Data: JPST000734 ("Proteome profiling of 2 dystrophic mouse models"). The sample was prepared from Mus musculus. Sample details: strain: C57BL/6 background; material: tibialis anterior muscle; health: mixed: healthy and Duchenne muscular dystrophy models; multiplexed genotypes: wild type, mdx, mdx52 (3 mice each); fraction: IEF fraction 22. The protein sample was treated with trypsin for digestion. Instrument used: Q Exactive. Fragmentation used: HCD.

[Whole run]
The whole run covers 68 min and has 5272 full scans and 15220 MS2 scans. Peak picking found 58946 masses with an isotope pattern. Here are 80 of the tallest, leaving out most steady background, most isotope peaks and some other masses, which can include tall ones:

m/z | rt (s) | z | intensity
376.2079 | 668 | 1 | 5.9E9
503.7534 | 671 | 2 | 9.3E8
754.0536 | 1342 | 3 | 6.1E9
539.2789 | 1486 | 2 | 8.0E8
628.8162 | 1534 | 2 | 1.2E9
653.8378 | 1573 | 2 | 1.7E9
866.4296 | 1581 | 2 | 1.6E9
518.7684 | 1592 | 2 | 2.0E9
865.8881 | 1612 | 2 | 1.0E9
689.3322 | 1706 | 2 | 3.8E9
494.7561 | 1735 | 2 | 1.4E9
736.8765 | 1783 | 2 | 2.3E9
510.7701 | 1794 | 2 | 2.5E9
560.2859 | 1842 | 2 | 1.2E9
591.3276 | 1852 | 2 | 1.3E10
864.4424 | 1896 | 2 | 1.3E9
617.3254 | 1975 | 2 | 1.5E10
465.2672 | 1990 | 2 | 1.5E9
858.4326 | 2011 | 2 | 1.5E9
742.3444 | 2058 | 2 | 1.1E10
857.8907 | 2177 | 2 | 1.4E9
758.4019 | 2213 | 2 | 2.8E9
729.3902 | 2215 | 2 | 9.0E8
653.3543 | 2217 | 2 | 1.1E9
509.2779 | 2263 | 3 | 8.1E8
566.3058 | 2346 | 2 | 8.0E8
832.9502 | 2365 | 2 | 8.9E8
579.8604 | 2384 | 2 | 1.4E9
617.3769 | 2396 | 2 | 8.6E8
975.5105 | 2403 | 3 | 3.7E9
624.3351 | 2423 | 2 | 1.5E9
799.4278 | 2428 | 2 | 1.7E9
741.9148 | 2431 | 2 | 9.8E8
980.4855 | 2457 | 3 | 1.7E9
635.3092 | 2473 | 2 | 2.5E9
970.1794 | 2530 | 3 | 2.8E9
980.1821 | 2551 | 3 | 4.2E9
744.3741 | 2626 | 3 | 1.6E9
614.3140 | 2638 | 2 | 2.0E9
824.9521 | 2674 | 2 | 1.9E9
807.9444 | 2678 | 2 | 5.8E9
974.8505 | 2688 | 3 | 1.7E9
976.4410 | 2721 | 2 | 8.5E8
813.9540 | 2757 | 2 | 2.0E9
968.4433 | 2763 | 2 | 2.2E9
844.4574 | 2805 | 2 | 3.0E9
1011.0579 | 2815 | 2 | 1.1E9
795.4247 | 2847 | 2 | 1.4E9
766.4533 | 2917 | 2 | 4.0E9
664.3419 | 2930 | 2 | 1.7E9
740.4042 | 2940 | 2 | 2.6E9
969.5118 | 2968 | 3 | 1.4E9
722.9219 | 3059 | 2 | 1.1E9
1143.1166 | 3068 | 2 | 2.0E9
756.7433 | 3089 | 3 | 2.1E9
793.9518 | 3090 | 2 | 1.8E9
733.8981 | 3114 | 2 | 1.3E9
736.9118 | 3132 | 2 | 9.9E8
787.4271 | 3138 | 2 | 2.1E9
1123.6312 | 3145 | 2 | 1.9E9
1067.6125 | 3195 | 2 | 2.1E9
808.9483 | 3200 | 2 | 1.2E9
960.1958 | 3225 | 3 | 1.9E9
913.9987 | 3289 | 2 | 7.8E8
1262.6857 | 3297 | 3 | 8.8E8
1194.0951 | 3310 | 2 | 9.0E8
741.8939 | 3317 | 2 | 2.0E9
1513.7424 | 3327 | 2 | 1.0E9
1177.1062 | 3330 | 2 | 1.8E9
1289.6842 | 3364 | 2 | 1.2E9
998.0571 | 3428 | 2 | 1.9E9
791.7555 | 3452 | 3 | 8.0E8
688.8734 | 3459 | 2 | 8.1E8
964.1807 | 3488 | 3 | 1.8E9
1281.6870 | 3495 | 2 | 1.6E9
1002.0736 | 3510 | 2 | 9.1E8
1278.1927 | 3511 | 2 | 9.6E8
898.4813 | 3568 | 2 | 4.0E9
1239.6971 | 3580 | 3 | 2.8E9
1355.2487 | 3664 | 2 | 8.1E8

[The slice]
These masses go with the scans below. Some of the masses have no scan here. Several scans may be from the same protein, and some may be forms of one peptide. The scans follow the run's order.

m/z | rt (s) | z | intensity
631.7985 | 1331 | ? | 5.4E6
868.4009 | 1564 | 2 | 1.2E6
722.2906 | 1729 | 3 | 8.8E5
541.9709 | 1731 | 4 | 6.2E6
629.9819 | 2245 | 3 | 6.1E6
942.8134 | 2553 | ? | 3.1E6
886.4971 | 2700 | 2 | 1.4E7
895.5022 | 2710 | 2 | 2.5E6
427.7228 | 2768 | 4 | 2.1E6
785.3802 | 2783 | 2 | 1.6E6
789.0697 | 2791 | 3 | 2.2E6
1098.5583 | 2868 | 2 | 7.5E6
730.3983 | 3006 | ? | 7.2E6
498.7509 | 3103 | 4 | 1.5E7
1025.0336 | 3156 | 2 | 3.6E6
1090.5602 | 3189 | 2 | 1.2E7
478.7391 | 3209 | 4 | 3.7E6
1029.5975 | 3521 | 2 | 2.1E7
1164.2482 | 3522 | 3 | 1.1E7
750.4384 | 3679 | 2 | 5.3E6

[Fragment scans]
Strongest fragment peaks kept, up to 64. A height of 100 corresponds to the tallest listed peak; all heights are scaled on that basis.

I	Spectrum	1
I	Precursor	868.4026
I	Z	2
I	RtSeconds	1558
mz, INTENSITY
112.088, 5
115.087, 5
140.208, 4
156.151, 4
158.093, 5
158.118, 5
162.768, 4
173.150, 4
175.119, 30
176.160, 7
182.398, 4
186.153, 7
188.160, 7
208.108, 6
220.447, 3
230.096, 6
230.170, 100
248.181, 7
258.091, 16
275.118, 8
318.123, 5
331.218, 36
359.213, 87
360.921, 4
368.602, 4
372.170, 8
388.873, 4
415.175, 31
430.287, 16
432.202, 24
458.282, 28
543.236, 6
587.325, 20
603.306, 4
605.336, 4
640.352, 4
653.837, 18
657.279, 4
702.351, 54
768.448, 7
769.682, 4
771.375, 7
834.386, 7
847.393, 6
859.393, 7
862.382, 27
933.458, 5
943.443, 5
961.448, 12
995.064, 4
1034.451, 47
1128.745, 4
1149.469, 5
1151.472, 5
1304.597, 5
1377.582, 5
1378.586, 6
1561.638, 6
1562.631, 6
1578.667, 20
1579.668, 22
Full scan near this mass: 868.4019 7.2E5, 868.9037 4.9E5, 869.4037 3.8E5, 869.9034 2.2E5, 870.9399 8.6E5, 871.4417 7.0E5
Sequences that fit:
  [TMT6plex]-EVEDC[Carbamidomethyl]VTNQPC[Carbamidomethyl]R - 99%
Peak annotations: R-NH3 immonium at 112.088, y1-NH3 at 158.093, y1 at 175.119, int(PC[Carbamidomethyl]-CO) at 230.096, tag ion at 230.170, int(PC[Carbamidomethyl]) at 258.091, y2-NH3 at 318.123, a1 at 331.218, b1 at 359.213, y3-NH3 at 415.175, a2 at 430.287, y3 at 432.202, b2 at 458.282, y4-NH3 at 543.236, b3 at 587.325, y5-NH3 at 657.279, b4 at 702.351, a5 at 834.386, precursor-H2O++ at 859.393, b5 at 862.382, a6 at 933.458, b6-H2O at 943.443, b6 at 961.448, y8 at 1034.451, y9 at 1149.469, b9 at 1304.597, y11 at 1377.582, y11 isotope at 1378.586

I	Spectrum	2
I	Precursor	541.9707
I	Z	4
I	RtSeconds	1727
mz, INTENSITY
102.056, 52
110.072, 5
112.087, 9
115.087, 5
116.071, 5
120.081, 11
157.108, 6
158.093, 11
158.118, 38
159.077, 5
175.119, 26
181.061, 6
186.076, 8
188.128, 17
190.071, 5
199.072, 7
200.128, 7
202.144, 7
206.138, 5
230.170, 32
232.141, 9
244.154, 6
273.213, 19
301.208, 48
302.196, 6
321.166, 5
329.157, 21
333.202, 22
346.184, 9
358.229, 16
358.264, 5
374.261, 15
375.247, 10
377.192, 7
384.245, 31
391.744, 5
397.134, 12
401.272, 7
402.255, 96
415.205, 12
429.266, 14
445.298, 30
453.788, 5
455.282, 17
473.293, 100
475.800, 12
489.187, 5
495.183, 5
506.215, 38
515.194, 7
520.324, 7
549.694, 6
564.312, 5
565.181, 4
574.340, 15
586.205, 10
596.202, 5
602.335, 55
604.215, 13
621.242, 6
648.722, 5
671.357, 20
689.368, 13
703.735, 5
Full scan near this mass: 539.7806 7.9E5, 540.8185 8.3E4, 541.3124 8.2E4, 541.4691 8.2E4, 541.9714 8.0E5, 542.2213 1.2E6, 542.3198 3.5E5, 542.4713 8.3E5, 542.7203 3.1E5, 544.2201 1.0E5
Sequences that fit:
  [TMT6plex]-ATAESASEC[Carbamidomethyl]LPC[Carbamidomethyl]DC[Carbamidomethyl]NGR, carrying a potassium ion in place of a proton (+37.956 Da) at an undetermined site - 90%
Peak annotations: E immonium at 102.056, R-NH3 immonium at 112.087, y1-H2O at 157.108, y1-NH3 at 158.093, int(SA) at 159.077, y1 at 175.119, tag ion at 230.170, y2 at 232.141, a1 at 273.213, b1 at 301.208, y3-NH3 at 329.157, y3 at 346.184, a2 at 374.261, b2-H2O at 384.245, b2 at 402.255, a3 at 445.298, b3-H2O at 455.282, b3 at 473.293, y4-NH3 at 489.187, y4 at 506.215, a4 at 574.340, b4 at 602.335, b5-H2O at 671.357, b5 at 689.368

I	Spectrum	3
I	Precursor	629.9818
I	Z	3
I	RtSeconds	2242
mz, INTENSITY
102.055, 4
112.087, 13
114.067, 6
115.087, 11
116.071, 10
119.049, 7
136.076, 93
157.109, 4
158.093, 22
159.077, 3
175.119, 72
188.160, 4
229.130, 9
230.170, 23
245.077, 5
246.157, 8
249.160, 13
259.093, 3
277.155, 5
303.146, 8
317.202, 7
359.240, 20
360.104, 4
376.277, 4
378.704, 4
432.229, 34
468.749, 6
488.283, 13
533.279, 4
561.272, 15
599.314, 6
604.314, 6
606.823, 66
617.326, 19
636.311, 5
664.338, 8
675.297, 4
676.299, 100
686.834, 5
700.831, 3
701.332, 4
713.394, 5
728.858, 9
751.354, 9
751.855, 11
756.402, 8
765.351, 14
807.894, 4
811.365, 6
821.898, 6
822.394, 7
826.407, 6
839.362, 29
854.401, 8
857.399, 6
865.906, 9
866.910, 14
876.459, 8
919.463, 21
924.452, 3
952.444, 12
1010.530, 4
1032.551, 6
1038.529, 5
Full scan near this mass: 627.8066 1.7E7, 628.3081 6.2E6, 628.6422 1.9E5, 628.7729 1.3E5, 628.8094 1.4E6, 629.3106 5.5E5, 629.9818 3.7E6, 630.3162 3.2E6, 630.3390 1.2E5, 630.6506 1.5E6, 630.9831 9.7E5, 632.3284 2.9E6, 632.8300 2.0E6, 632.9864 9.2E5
Sequences that fit:
  [TMT6plex]-SDEDYLYREELAR - 99%
Peak annotations: E immonium at 102.055, R-NH3 immonium at 112.087, Y immonium at 136.076, y1-H2O at 157.109, y1-NH3 at 158.093, y1 at 175.119, y2-NH3 at 229.130, tag ion at 230.170, int(DE) at 245.077, y2 at 246.157, int(YL-CO) at 249.160, int(EE) at 259.093, int(YL) at 277.155, b1 at 317.202, y3 at 359.240, int(DED) at 360.104, y6-NH3++ at 378.704, b2 at 432.229, y7++ at 468.749, y4 at 488.283, a3 at 533.279, b3 at 561.272, y5-H2O at 599.314, y9++ at 606.823, y5 at 617.326, b8++ at 636.311, y10++ at 664.338, b4 at 676.299, b9++ at 700.831, b9++ isotope at 701.332, y11++ at 728.858, y6-NH3 at 756.402, b10++ at 765.351, a5 at 811.365, b11++ at 821.898, b11++ isotope at 822.394, b5 at 839.362, y7-NH3 at 919.463, a6 at 924.452, b6 at 952.444, y8-NH3 at 1032.551

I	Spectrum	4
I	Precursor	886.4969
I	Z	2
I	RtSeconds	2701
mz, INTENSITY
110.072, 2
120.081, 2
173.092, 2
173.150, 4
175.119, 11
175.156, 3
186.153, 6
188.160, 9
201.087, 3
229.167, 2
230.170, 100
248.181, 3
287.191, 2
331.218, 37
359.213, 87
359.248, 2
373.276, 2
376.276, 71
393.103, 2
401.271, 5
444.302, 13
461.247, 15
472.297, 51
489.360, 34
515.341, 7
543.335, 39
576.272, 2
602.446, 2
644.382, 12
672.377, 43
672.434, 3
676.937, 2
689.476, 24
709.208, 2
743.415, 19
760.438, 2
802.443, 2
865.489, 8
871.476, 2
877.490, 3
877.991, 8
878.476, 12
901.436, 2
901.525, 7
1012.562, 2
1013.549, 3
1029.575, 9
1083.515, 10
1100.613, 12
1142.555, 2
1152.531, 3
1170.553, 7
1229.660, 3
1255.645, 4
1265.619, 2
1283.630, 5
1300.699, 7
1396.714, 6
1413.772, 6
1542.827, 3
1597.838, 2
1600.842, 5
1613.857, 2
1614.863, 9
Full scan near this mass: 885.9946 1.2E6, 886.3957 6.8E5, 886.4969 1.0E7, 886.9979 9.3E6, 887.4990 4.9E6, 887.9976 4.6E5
Sequences that fit:
  [TMT6plex]-ELAEAQD[Dehydrated]DSILK[TMT6plex] - 45%
  [TMT6plex]-ELAEAQDD[Dehydrated]SILK[TMT6plex] - 45%
The fragments leave the site open.
Peak annotations for the leading candidate: int(AE-CO) at 173.092, int(AE) at 201.087, tag ion at 230.170, a1 at 331.218, b1 at 359.213, y1-NH3 at 359.248, y1 at 376.276, a2 at 444.302, b2 at 472.297, y2 at 489.360, a3 at 515.341, b3 at 543.335, y3 at 602.446, a4 at 644.382, b4 at 672.377, y4 at 689.476, b5 at 743.415, b6 at 871.476, precursor-H2O++ at 877.490, precursor-NH3++ at 877.991, y6 at 901.525, y7-NH3 at 1012.562, y7 at 1029.575, b8 at 1083.515, y8 at 1100.613, a9 at 1142.555, b9-H2O at 1152.531, b9 at 1170.553, y9 at 1229.660, a10 at 1255.645, b10-H2O at 1265.619, b10 at 1283.630, y10 at 1300.699, b11 at 1396.714, y11 at 1413.772

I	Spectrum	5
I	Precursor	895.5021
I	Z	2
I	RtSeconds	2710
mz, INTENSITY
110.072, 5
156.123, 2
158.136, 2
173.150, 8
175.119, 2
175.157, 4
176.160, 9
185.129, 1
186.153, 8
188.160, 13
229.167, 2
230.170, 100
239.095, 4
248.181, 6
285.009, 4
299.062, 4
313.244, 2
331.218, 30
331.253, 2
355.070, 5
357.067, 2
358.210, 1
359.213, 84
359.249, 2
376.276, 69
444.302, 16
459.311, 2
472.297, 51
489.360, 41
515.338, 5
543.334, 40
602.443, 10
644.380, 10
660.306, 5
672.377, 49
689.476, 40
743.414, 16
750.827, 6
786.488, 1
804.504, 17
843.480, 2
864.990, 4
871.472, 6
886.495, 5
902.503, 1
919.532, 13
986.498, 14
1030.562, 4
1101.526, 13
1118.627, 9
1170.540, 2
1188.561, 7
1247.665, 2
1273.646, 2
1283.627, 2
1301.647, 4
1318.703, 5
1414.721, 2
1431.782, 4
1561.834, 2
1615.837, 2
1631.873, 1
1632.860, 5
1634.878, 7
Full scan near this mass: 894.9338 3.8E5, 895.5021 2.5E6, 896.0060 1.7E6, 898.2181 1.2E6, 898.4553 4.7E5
Sequences that fit:
  [TMT6plex]-ELAEAQDDSILK[TMT6plex] - 99%
Peak annotations: int(LA) at 185.129, tag ion at 230.170, a1 at 331.218, b1 at 359.213, y1-NH3 at 359.249, y1 at 376.276, a2 at 444.302, b2 at 472.297, y2 at 489.360, a3 at 515.338, b3 at 543.334, y3 at 602.443, a4 at 644.380, b4 at 672.377, y4 at 689.476, b5 at 743.414, y5-H2O at 786.488, y5 at 804.504, a6 at 843.480, b6 at 871.472, precursor-H2O++ at 886.495, y6-NH3 at 902.503, y6 at 919.532, b7 at 986.498, y7-NH3 at 1030.562, b8 at 1101.526, y8 at 1118.627, b9-H2O at 1170.540, b9 at 1188.561, y9 at 1247.665, a10 at 1273.646, b10-H2O at 1283.627, b10 at 1301.647, y10 at 1318.703, b11 at 1414.721, y11 at 1431.782

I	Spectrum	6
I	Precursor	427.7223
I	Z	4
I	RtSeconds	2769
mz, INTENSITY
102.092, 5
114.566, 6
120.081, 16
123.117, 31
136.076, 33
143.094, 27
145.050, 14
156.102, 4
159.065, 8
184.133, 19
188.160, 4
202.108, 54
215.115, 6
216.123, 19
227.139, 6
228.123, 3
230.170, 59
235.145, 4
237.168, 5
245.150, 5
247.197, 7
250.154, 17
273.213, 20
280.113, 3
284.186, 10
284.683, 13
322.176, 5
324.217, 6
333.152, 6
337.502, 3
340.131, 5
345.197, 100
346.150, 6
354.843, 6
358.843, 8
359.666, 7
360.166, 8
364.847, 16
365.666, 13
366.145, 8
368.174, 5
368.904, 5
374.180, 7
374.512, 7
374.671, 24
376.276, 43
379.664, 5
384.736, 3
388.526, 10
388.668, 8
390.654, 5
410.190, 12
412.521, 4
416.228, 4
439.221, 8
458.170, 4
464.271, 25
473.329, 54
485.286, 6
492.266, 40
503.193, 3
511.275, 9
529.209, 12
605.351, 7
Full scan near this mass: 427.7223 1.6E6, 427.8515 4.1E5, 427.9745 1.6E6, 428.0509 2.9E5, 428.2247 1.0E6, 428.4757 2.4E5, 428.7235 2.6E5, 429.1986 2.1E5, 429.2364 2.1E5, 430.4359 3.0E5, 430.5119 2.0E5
Sequences that fit:
  [TMT6plex]-DFIYVSQDPK[TMT6plex] + a calcium ion in place of two protons (+37.947 Da) (site open) - 90%
Peak annotations: F immonium at 120.081, Y immonium at 136.076, tag ion at 230.170, y2++ at 237.168, b1 at 345.197, y1 at 376.276, a2 at 464.271, y2 at 473.329, b2 at 492.266, b3 at 605.351

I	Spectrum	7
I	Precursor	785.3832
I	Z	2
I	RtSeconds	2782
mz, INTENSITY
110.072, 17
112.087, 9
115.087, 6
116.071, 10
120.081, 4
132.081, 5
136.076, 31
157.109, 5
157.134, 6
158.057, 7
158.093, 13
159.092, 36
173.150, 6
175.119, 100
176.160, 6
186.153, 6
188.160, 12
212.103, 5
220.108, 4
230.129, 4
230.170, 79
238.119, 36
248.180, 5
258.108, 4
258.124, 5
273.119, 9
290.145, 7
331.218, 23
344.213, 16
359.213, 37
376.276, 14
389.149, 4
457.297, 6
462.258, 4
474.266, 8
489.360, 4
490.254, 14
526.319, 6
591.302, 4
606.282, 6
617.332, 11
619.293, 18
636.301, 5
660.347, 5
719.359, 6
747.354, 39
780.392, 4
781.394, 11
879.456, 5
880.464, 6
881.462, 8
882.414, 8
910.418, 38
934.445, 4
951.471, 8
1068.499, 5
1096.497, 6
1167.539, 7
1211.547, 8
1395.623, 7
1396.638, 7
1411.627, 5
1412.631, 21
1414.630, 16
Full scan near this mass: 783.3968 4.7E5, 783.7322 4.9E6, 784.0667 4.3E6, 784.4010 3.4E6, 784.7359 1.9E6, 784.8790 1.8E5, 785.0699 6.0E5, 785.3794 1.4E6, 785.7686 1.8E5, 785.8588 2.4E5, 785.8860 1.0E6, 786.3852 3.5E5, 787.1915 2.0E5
Sequences that fit:
  [TMT6plex]-EMEQYWAIDR - 99%
Peak annotations: R-NH3 immonium at 112.087, Y immonium at 136.076, y1-H2O at 157.109, y1-NH3 at 158.093, W immonium at 159.092, y1 at 175.119, int(WA-CO) at 230.129, tag ion at 230.170, int(EQ) at 258.108, int(WA) at 258.124, y2-NH3 at 273.119, y2 at 290.145, a1 at 331.218, b1 at 359.213, int(MEQ) at 389.149, a2 at 462.258, y4 at 474.266, b2 at 490.254, a3 at 591.302, y9++ at 606.282, b3 at 619.293, y5 at 660.347, a4 at 719.359, b4 at 747.354, b5 at 910.418, y7-NH3 at 934.445, y7 at 951.471, a6 at 1068.499, b6 at 1096.497, b7 at 1167.539, y9 at 1211.547

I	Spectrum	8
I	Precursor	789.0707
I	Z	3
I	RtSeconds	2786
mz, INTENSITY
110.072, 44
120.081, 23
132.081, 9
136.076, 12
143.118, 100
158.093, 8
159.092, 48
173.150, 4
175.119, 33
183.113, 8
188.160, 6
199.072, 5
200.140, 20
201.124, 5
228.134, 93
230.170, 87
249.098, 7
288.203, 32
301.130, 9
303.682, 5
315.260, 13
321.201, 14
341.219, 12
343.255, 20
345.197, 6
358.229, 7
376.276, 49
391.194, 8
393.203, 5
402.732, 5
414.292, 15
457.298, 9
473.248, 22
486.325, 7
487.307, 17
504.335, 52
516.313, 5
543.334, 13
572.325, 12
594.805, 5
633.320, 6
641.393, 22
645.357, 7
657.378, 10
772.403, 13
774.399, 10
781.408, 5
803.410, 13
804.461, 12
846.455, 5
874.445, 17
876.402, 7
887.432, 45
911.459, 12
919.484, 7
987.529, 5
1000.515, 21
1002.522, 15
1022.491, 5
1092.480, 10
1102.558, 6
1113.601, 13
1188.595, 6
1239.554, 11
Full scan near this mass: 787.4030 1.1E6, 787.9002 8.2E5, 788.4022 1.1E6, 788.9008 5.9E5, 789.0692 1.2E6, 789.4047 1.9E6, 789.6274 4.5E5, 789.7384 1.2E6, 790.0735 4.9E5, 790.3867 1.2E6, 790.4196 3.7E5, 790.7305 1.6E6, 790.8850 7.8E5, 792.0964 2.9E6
Sequences that fit:
  [TMT6plex]-IAENN[Deamidated]DLLWM[Oxidation]DYHQK[TMT6plex] - 85%
  [TMT6plex]-IAENN[Deamidated]DLLW[Oxidation]MDYHQK[TMT6plex] - 10%
The fragments leave the site open.
Peak annotations for the leading candidate: H immonium at 110.072, Y immonium at 136.076, W immonium at 159.092, tag ion at 230.170, a1 at 315.260, y3++ at 321.201, b1 at 343.255, y1 at 376.276, y4++ at 402.732, b2 at 414.292, y2-H2O at 486.325, y2-NH3 at 487.307, y2 at 504.335, b3 at 543.334, y3 at 641.393, b4 at 657.378, b5 at 772.403, y4 at 804.461, b6 at 887.432, y5 at 919.484, b7 at 1000.515, y6-CH4SO at 1002.522, b8 at 1113.601, y7-CH4SO at 1188.595

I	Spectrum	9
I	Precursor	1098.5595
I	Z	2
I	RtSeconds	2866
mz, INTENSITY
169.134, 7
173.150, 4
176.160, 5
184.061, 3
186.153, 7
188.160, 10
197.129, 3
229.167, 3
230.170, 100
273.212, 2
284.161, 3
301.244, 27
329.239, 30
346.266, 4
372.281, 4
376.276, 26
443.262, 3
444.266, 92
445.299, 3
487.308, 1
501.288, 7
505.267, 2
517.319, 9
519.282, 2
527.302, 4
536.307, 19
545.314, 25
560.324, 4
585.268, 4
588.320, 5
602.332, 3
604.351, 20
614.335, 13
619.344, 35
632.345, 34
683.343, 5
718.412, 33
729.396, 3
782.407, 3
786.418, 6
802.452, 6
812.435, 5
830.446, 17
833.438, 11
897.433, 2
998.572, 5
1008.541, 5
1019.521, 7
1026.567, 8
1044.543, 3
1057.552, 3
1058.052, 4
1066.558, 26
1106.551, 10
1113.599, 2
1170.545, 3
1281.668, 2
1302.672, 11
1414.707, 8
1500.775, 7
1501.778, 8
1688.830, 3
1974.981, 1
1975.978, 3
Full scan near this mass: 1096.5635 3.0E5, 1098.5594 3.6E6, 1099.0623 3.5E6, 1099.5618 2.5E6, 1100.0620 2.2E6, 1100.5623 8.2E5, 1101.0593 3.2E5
Sequences that fit:
  [TMT6plex]-VDTSPTPVSWDVM[Oxidation]C[Carbamidomethyl]K[TMT6plex] - 99%
Peak annotations: int(PV-CO) at 169.134, int(PV) at 197.129, tag ion at 230.170, int(PVS) at 284.161, a1 at 301.244, b1 at 329.239, y1 at 376.276, b2 at 444.266, a3 at 517.319, y2-NH3 at 519.282, b3-H2O at 527.302, y2 at 536.307, b3 at 545.314, int(PVSWD) at 585.268, a4 at 604.351, b4-H2O at 614.335, y3-CH4SO at 619.344, b4 at 632.345, y3 at 683.343, y4-CH4SO at 718.412, b5 at 729.396, y4 at 782.407, a6 at 802.452, b6-H2O at 812.435, b6 at 830.446, y5-CH4SO at 833.438, y5 at 897.433, a8 at 998.572, y6-CH4SO at 1019.521, b8 at 1026.567, precursor-CH4SO++ at 1066.558, y7-CH4SO at 1106.551, b9 at 1113.599, y7 at 1170.545, b10-H2O at 1281.668, y9-CH4SO at 1302.672, b11 at 1414.707, y11-CH4SO at 1500.775, y11-CH4SO isotope at 1501.778

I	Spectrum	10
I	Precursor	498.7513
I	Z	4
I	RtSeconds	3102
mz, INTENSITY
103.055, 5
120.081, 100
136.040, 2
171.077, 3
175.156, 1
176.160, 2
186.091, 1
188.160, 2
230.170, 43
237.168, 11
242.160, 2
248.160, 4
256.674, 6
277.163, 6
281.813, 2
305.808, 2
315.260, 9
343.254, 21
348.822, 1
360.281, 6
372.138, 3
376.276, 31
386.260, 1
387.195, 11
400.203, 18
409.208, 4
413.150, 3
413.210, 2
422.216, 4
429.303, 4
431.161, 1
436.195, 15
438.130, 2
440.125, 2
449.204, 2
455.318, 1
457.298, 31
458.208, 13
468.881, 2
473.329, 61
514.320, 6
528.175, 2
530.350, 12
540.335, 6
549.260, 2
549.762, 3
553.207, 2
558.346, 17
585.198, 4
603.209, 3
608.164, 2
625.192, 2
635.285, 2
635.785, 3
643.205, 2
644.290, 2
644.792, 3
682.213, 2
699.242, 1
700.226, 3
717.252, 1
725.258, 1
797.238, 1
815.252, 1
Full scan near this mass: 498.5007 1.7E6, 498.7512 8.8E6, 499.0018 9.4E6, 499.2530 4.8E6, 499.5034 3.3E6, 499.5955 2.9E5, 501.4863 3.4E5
Sequences that fit:
  [TMT6plex]-LNTFGDEVFNDPK[TMT6plex] with a calcium ion in place of two protons (+37.947 Da) (unlocalised) - 90%
Peak annotations: F immonium at 120.081, tag ion at 230.170, y2++ at 237.168, a1 at 315.260, b1 at 343.254, y1 at 376.276, a2 at 429.303, y2-H2O at 455.318, b2 at 457.298, y2 at 473.329, a3 at 530.350, b3-H2O at 540.335, y7-H2O++ at 549.260, y7-H2O++ isotope at 549.762, b3 at 558.346, y9-H2O++ at 635.285, y9-H2O++ isotope at 635.785, y9++ at 644.290, y9++ isotope at 644.792

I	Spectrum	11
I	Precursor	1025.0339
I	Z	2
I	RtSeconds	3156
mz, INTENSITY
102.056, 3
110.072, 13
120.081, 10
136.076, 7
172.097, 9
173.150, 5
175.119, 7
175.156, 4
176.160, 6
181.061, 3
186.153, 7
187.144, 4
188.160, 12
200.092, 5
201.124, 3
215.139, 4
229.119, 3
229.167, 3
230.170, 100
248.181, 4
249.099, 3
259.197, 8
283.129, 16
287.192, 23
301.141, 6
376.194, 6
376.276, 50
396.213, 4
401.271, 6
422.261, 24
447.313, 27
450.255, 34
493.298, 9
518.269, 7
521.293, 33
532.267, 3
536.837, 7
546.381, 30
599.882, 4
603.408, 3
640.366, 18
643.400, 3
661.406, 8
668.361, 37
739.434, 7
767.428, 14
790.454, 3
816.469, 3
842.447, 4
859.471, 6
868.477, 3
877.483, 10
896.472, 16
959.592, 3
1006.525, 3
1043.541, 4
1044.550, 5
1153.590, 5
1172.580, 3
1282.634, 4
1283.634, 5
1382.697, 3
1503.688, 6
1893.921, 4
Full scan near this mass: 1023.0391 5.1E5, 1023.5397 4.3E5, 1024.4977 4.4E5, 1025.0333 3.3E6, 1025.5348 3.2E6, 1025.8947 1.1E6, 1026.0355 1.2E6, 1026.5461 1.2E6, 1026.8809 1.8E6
Sequences that fit:
  [TMT6plex]-GYAFVEFESEDVAK[TMT6plex] - 99%
Peak annotations: E immonium at 102.056, F immonium at 120.081, Y immonium at 136.076, int(VE-CO) at 201.124, int(VE) at 229.119, tag ion at 230.170, a1 at 259.197, b1 at 287.192, y1 at 376.276, a2 at 422.261, y2 at 447.313, b2 at 450.255, a3 at 493.298, b3 at 521.293, y3 at 546.381, a4 at 640.366, y4-H2O at 643.400, y4 at 661.406, b4 at 668.361, a5 at 739.434, b5 at 767.428, y5 at 790.454, y6-H2O at 859.471, a6 at 868.477, y6 at 877.483, b6 at 896.472, y7 at 1006.525, b7 at 1043.541, b7 isotope at 1044.550, y8 at 1153.590, b8 at 1172.580, y9 at 1282.634, y9 isotope at 1283.634, b11 at 1503.688

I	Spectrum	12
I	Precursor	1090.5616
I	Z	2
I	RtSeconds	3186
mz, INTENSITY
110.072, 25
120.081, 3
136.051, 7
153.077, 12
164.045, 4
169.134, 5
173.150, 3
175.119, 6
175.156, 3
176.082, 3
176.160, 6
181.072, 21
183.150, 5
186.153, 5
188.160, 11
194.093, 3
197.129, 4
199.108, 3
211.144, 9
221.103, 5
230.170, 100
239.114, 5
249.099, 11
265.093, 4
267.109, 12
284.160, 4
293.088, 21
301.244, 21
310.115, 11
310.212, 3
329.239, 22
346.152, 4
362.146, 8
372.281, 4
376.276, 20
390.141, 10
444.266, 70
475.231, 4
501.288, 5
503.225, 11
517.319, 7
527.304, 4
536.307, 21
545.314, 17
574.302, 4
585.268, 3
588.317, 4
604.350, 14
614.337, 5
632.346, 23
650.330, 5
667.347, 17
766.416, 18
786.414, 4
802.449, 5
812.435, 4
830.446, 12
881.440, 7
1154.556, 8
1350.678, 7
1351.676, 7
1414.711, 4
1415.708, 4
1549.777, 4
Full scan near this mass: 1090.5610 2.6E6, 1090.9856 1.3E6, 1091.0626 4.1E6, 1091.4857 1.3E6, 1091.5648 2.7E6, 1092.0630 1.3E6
Against scan 9, the neutral mass is about 16.00 Da lighter. Recurring here: scan 9's b1, b2, b3, b4, b6, b11, y1 and y2. Moved by the same mass: that scan's y3 to 667.347, y4 to 766.416, y5 to 881.440, y7 to 1154.556.
Sequences that fit:
  [TMT6plex]-VDTSPTPVSWDVMC[Carbamidomethyl]K[TMT6plex] - 99%
Peak annotations: int(PV-CO) at 169.134, int(PV) at 197.129, int(PT) at 199.108, tag ion at 230.170, int(PVS) at 284.160, a1 at 301.244, b1 at 329.239, y1 at 376.276, b2 at 444.266, a3 at 517.319, b3-H2O at 527.304, y2 at 536.307, b3 at 545.314, int(PVSWD) at 585.268, a4 at 604.350, b4-H2O at 614.337, b4 at 632.346, y3 at 667.347, y4 at 766.416, a6 at 802.449, b6-H2O at 812.435, b6 at 830.446, y5 at 881.440, y7 at 1154.556, y9 at 1350.678, y9 isotope at 1351.676, b11 at 1414.711, b11 isotope at 1415.708

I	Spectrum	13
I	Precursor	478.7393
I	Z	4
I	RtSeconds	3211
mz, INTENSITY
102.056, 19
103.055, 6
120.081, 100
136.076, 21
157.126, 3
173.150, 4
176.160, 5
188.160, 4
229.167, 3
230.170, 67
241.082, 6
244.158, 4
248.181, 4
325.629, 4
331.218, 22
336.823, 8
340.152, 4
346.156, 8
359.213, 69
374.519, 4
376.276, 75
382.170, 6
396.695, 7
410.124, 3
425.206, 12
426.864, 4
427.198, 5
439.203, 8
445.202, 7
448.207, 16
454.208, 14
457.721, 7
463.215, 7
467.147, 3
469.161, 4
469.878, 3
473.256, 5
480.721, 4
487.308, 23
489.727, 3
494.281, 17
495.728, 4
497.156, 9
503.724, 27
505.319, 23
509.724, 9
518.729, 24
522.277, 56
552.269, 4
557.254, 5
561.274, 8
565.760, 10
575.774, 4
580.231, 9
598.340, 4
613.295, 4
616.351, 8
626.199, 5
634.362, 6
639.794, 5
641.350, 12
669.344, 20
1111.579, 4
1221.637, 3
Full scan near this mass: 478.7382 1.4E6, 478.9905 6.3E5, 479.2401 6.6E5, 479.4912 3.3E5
Sequences that fit: unidentified

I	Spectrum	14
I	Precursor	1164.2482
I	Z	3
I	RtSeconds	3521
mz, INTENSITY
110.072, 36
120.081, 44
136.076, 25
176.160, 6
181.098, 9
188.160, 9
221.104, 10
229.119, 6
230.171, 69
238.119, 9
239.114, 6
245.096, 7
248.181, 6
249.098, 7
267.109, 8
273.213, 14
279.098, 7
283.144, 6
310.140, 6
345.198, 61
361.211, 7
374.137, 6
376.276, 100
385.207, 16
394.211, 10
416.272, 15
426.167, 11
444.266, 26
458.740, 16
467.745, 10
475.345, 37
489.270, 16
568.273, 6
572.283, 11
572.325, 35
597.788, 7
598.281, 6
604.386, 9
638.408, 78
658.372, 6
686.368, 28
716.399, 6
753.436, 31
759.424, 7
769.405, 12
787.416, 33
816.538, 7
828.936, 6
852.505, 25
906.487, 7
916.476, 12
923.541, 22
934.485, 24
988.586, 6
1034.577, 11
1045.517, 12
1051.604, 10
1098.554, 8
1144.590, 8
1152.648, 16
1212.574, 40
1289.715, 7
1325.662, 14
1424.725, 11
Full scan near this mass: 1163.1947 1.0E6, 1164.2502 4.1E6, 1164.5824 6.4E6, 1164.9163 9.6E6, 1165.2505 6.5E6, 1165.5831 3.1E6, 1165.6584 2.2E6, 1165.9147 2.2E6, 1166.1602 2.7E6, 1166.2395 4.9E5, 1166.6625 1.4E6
Sequences that fit:
  [TMT6plex]-DVQNTFYDIVAEFGPM[Oxidation]EHTQAVDYVK[TMT6plex] - 99%
Peak annotations: H immonium at 110.072, F immonium at 120.081, Y immonium at 136.076, int(HT-H2O) at 221.104, int(DI) at 229.119, tag ion at 230.171, int(HT) at 239.114, int(PM[Oxidation]) at 245.096, int(EH-H2O) at 249.098, int(EH) at 267.109, int(YD) at 279.098, b1 at 345.198, int(PM[Oxidation]E) at 374.137, y1 at 376.276, a2 at 416.272, int(FYD) at 426.167, b2 at 444.266, y2 at 475.345, b3 at 572.325, y3 at 638.408, a4 at 658.372, b4 at 686.368, y4 at 753.436, a5 at 759.424, b5-H2O at 769.405, b5 at 787.416, y5 at 852.505, a6 at 906.487, b6-H2O at 916.476, y6 at 923.541, b6 at 934.485, y7-NH3 at 1034.577, y7 at 1051.604, y8 at 1152.648, b8 at 1212.574, y9 at 1289.715, b9 at 1325.662, b10 at 1424.725

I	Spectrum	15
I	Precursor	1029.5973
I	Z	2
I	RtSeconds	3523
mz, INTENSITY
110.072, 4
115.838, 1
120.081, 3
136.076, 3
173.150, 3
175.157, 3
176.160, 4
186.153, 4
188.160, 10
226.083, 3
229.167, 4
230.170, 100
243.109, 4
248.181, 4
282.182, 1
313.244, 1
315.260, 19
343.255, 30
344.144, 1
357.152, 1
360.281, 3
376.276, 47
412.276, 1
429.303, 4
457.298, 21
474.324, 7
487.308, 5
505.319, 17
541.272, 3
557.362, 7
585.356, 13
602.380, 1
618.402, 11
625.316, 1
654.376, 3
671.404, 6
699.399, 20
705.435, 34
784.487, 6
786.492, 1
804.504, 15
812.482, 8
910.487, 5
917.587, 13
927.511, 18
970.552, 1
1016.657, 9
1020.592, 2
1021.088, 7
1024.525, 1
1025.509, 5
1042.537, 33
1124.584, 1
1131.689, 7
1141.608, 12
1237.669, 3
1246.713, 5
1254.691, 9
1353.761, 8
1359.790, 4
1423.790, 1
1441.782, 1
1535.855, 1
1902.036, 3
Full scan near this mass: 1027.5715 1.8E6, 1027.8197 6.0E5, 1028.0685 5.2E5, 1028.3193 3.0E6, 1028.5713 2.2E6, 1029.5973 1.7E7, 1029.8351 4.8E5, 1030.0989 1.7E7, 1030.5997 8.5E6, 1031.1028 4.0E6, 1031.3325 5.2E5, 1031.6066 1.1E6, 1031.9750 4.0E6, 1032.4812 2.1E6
Sequences that fit:
  [TMT6plex]-LNQNLN[Deamidated]DVLVSLEK[TMT6plex] - 99%
Peak annotations: tag ion at 230.170, int(NQ) at 243.109, a1 at 315.260, b1 at 343.255, int(LN[Deamidated]D) at 344.144, int(NQN) at 357.152, y1 at 376.276, a2 at 429.303, b2 at 457.298, y2-H2O at 487.308, y2 at 505.319, a3 at 557.362, b3 at 585.356, y3 at 618.402, a4 at 671.404, b4 at 699.399, y4 at 705.435, a5 at 784.487, y5-H2O at 786.492, y5 at 804.504, b5 at 812.482, b6-NH3 at 910.487, y6 at 917.587, b6 at 927.511, y7 at 1016.657, precursor-H2O++ at 1020.592, precursor-NH3++ at 1021.088, b7-H2O at 1024.525, b7-NH3 at 1025.509, b7 at 1042.537, b8-NH3 at 1124.584, y8 at 1131.689, b8 at 1141.608, b9-NH3 at 1237.669, y9 at 1246.713, b9 at 1254.691, b10 at 1353.761, y10 at 1359.790, b12-H2O at 1535.855

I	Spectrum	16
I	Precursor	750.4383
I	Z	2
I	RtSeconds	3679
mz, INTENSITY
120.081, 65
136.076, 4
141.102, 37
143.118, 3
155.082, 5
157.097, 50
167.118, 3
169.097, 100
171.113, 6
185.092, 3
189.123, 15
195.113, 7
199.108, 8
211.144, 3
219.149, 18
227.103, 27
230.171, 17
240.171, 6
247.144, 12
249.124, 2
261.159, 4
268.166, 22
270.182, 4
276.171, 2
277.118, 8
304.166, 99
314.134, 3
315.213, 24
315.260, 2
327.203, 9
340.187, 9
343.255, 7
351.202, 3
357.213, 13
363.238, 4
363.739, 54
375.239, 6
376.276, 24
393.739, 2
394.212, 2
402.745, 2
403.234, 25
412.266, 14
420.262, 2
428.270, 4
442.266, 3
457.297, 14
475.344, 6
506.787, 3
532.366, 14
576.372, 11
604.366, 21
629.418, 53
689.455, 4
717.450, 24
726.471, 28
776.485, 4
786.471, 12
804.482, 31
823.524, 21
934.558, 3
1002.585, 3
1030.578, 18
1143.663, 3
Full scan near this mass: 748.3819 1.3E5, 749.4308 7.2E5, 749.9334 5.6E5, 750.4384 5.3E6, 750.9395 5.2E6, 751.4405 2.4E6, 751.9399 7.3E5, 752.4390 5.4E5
Sequences that fit:
  [TMT6plex]-LNFLSPELPAVA - 99%
Peak annotations: F immonium at 120.081, y2-H2O at 171.113, y2 at 189.123, tag ion at 230.171, int(PAV) at 268.166, int(SPE) at 314.134, a1 at 315.260, int(PEL) at 340.187, b1 at 343.255, y4 at 357.213, b2 at 457.297, a3 at 576.372, b3 at 604.366, a4 at 689.455, b4 at 717.450, a5 at 776.485, b5-H2O at 786.471, b5 at 804.482, a7 at 1002.585, b7 at 1030.578, b8 at 1143.663

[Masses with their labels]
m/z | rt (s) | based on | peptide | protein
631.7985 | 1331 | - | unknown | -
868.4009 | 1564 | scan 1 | [TMT6plex]-EVEDC[Carbamidomethyl]VTNQPC[Carbamidomethyl]R | C8b
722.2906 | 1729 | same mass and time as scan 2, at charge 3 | [TMT6plex]-ATAESASEC[Carbamidomethyl]LPC[Carbamidomethyl]DC[Carbamidomethyl]NGR with a potassium ion in place of a proton (+37.956 Da) (unlocalised) | a variant or close relative of Lamc1
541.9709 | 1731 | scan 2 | [TMT6plex]-ATAESASEC[Carbamidomethyl]LPC[Carbamidomethyl]DC[Carbamidomethyl]NGR with a potassium ion in place of a proton (+37.956 Da); the site is not settled | a variant or close relative of Lamc1
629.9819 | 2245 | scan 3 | [TMT6plex]-SDEDYLYREELAR | Por
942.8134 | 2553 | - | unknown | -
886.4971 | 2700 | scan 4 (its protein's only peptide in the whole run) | [TMT6plex]-ELAEAQD[Dehydrated]DSILK[TMT6plex] (site uncertain) | Atp5me (rests on one peptide)
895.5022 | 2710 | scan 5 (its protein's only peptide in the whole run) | [TMT6plex]-ELAEAQDDSILK[TMT6plex] | Atp5me (rests on one peptide)
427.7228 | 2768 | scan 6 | [TMT6plex]-DFIYVSQDPK[TMT6plex], carrying a calcium ion in place of two protons (+37.947 Da) at an undetermined site | Hadhb
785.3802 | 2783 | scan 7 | [TMT6plex]-EMEQYWAIDR | C8b
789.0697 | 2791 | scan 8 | [TMT6plex]-IAENN[Deamidated]DLLWM[Oxidation]DYHQK[TMT6plex] (site uncertain) | Bin1
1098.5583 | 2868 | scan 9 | [TMT6plex]-VDTSPTPVSWDVM[Oxidation]C[Carbamidomethyl]K[TMT6plex] | Ndufb8
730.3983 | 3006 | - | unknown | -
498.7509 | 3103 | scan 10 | [TMT6plex]-LNTFGDEVFNDPK[TMT6plex], carrying a calcium ion in place of two protons (+37.947 Da) at an undetermined site | a variant or close relative of Lamc1
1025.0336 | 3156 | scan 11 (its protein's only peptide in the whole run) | [TMT6plex]-GYAFVEFESEDVAK[TMT6plex] | Nifk (rests on one peptide)
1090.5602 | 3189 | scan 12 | [TMT6plex]-VDTSPTPVSWDVMC[Carbamidomethyl]K[TMT6plex] | Ndufb8
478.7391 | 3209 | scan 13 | unknown | -
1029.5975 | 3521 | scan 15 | [TMT6plex]-LNQNLN[Deamidated]DVLVSLEK[TMT6plex] | Bin1
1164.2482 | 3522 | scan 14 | [TMT6plex]-DVQNTFYDIVAEFGPM[Oxidation]EHTQAVDYVK[TMT6plex] | Por
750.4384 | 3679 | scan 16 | [TMT6plex]-LNFLSPELPAVA | Hadhb

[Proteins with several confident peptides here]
- Scans 1 and 7: 2 peptides of Complement component C8 beta chain (C8b, Q8BH35). These scans cover residues 105-116 and 164-173 of its 589 residues.
- Scans 2 and 10: 2 peptides of Laminin subunit gamma-1 (Lamc1, P02468) or of its close relatives.
- Scans 3 and 14: 2 peptides of NADPH--cytochrome P450 reductase (Por, P37040). These scans cover residues 569-581 and 639-664 of its 678 residues.
- Scans 6 and 16: 2 peptides of Trifunctional enzyme subunit beta, mitochondrial (Hadhb, Q99JY0). These scans cover residues 205-216 and 340-349 of its 475 residues.
- Scans 8 and 15: 2 peptides of Myc box-dependent-interacting protein 1 (Bin1, O08539). These scans cover residues 103-117 and 259-272 of its 588 residues.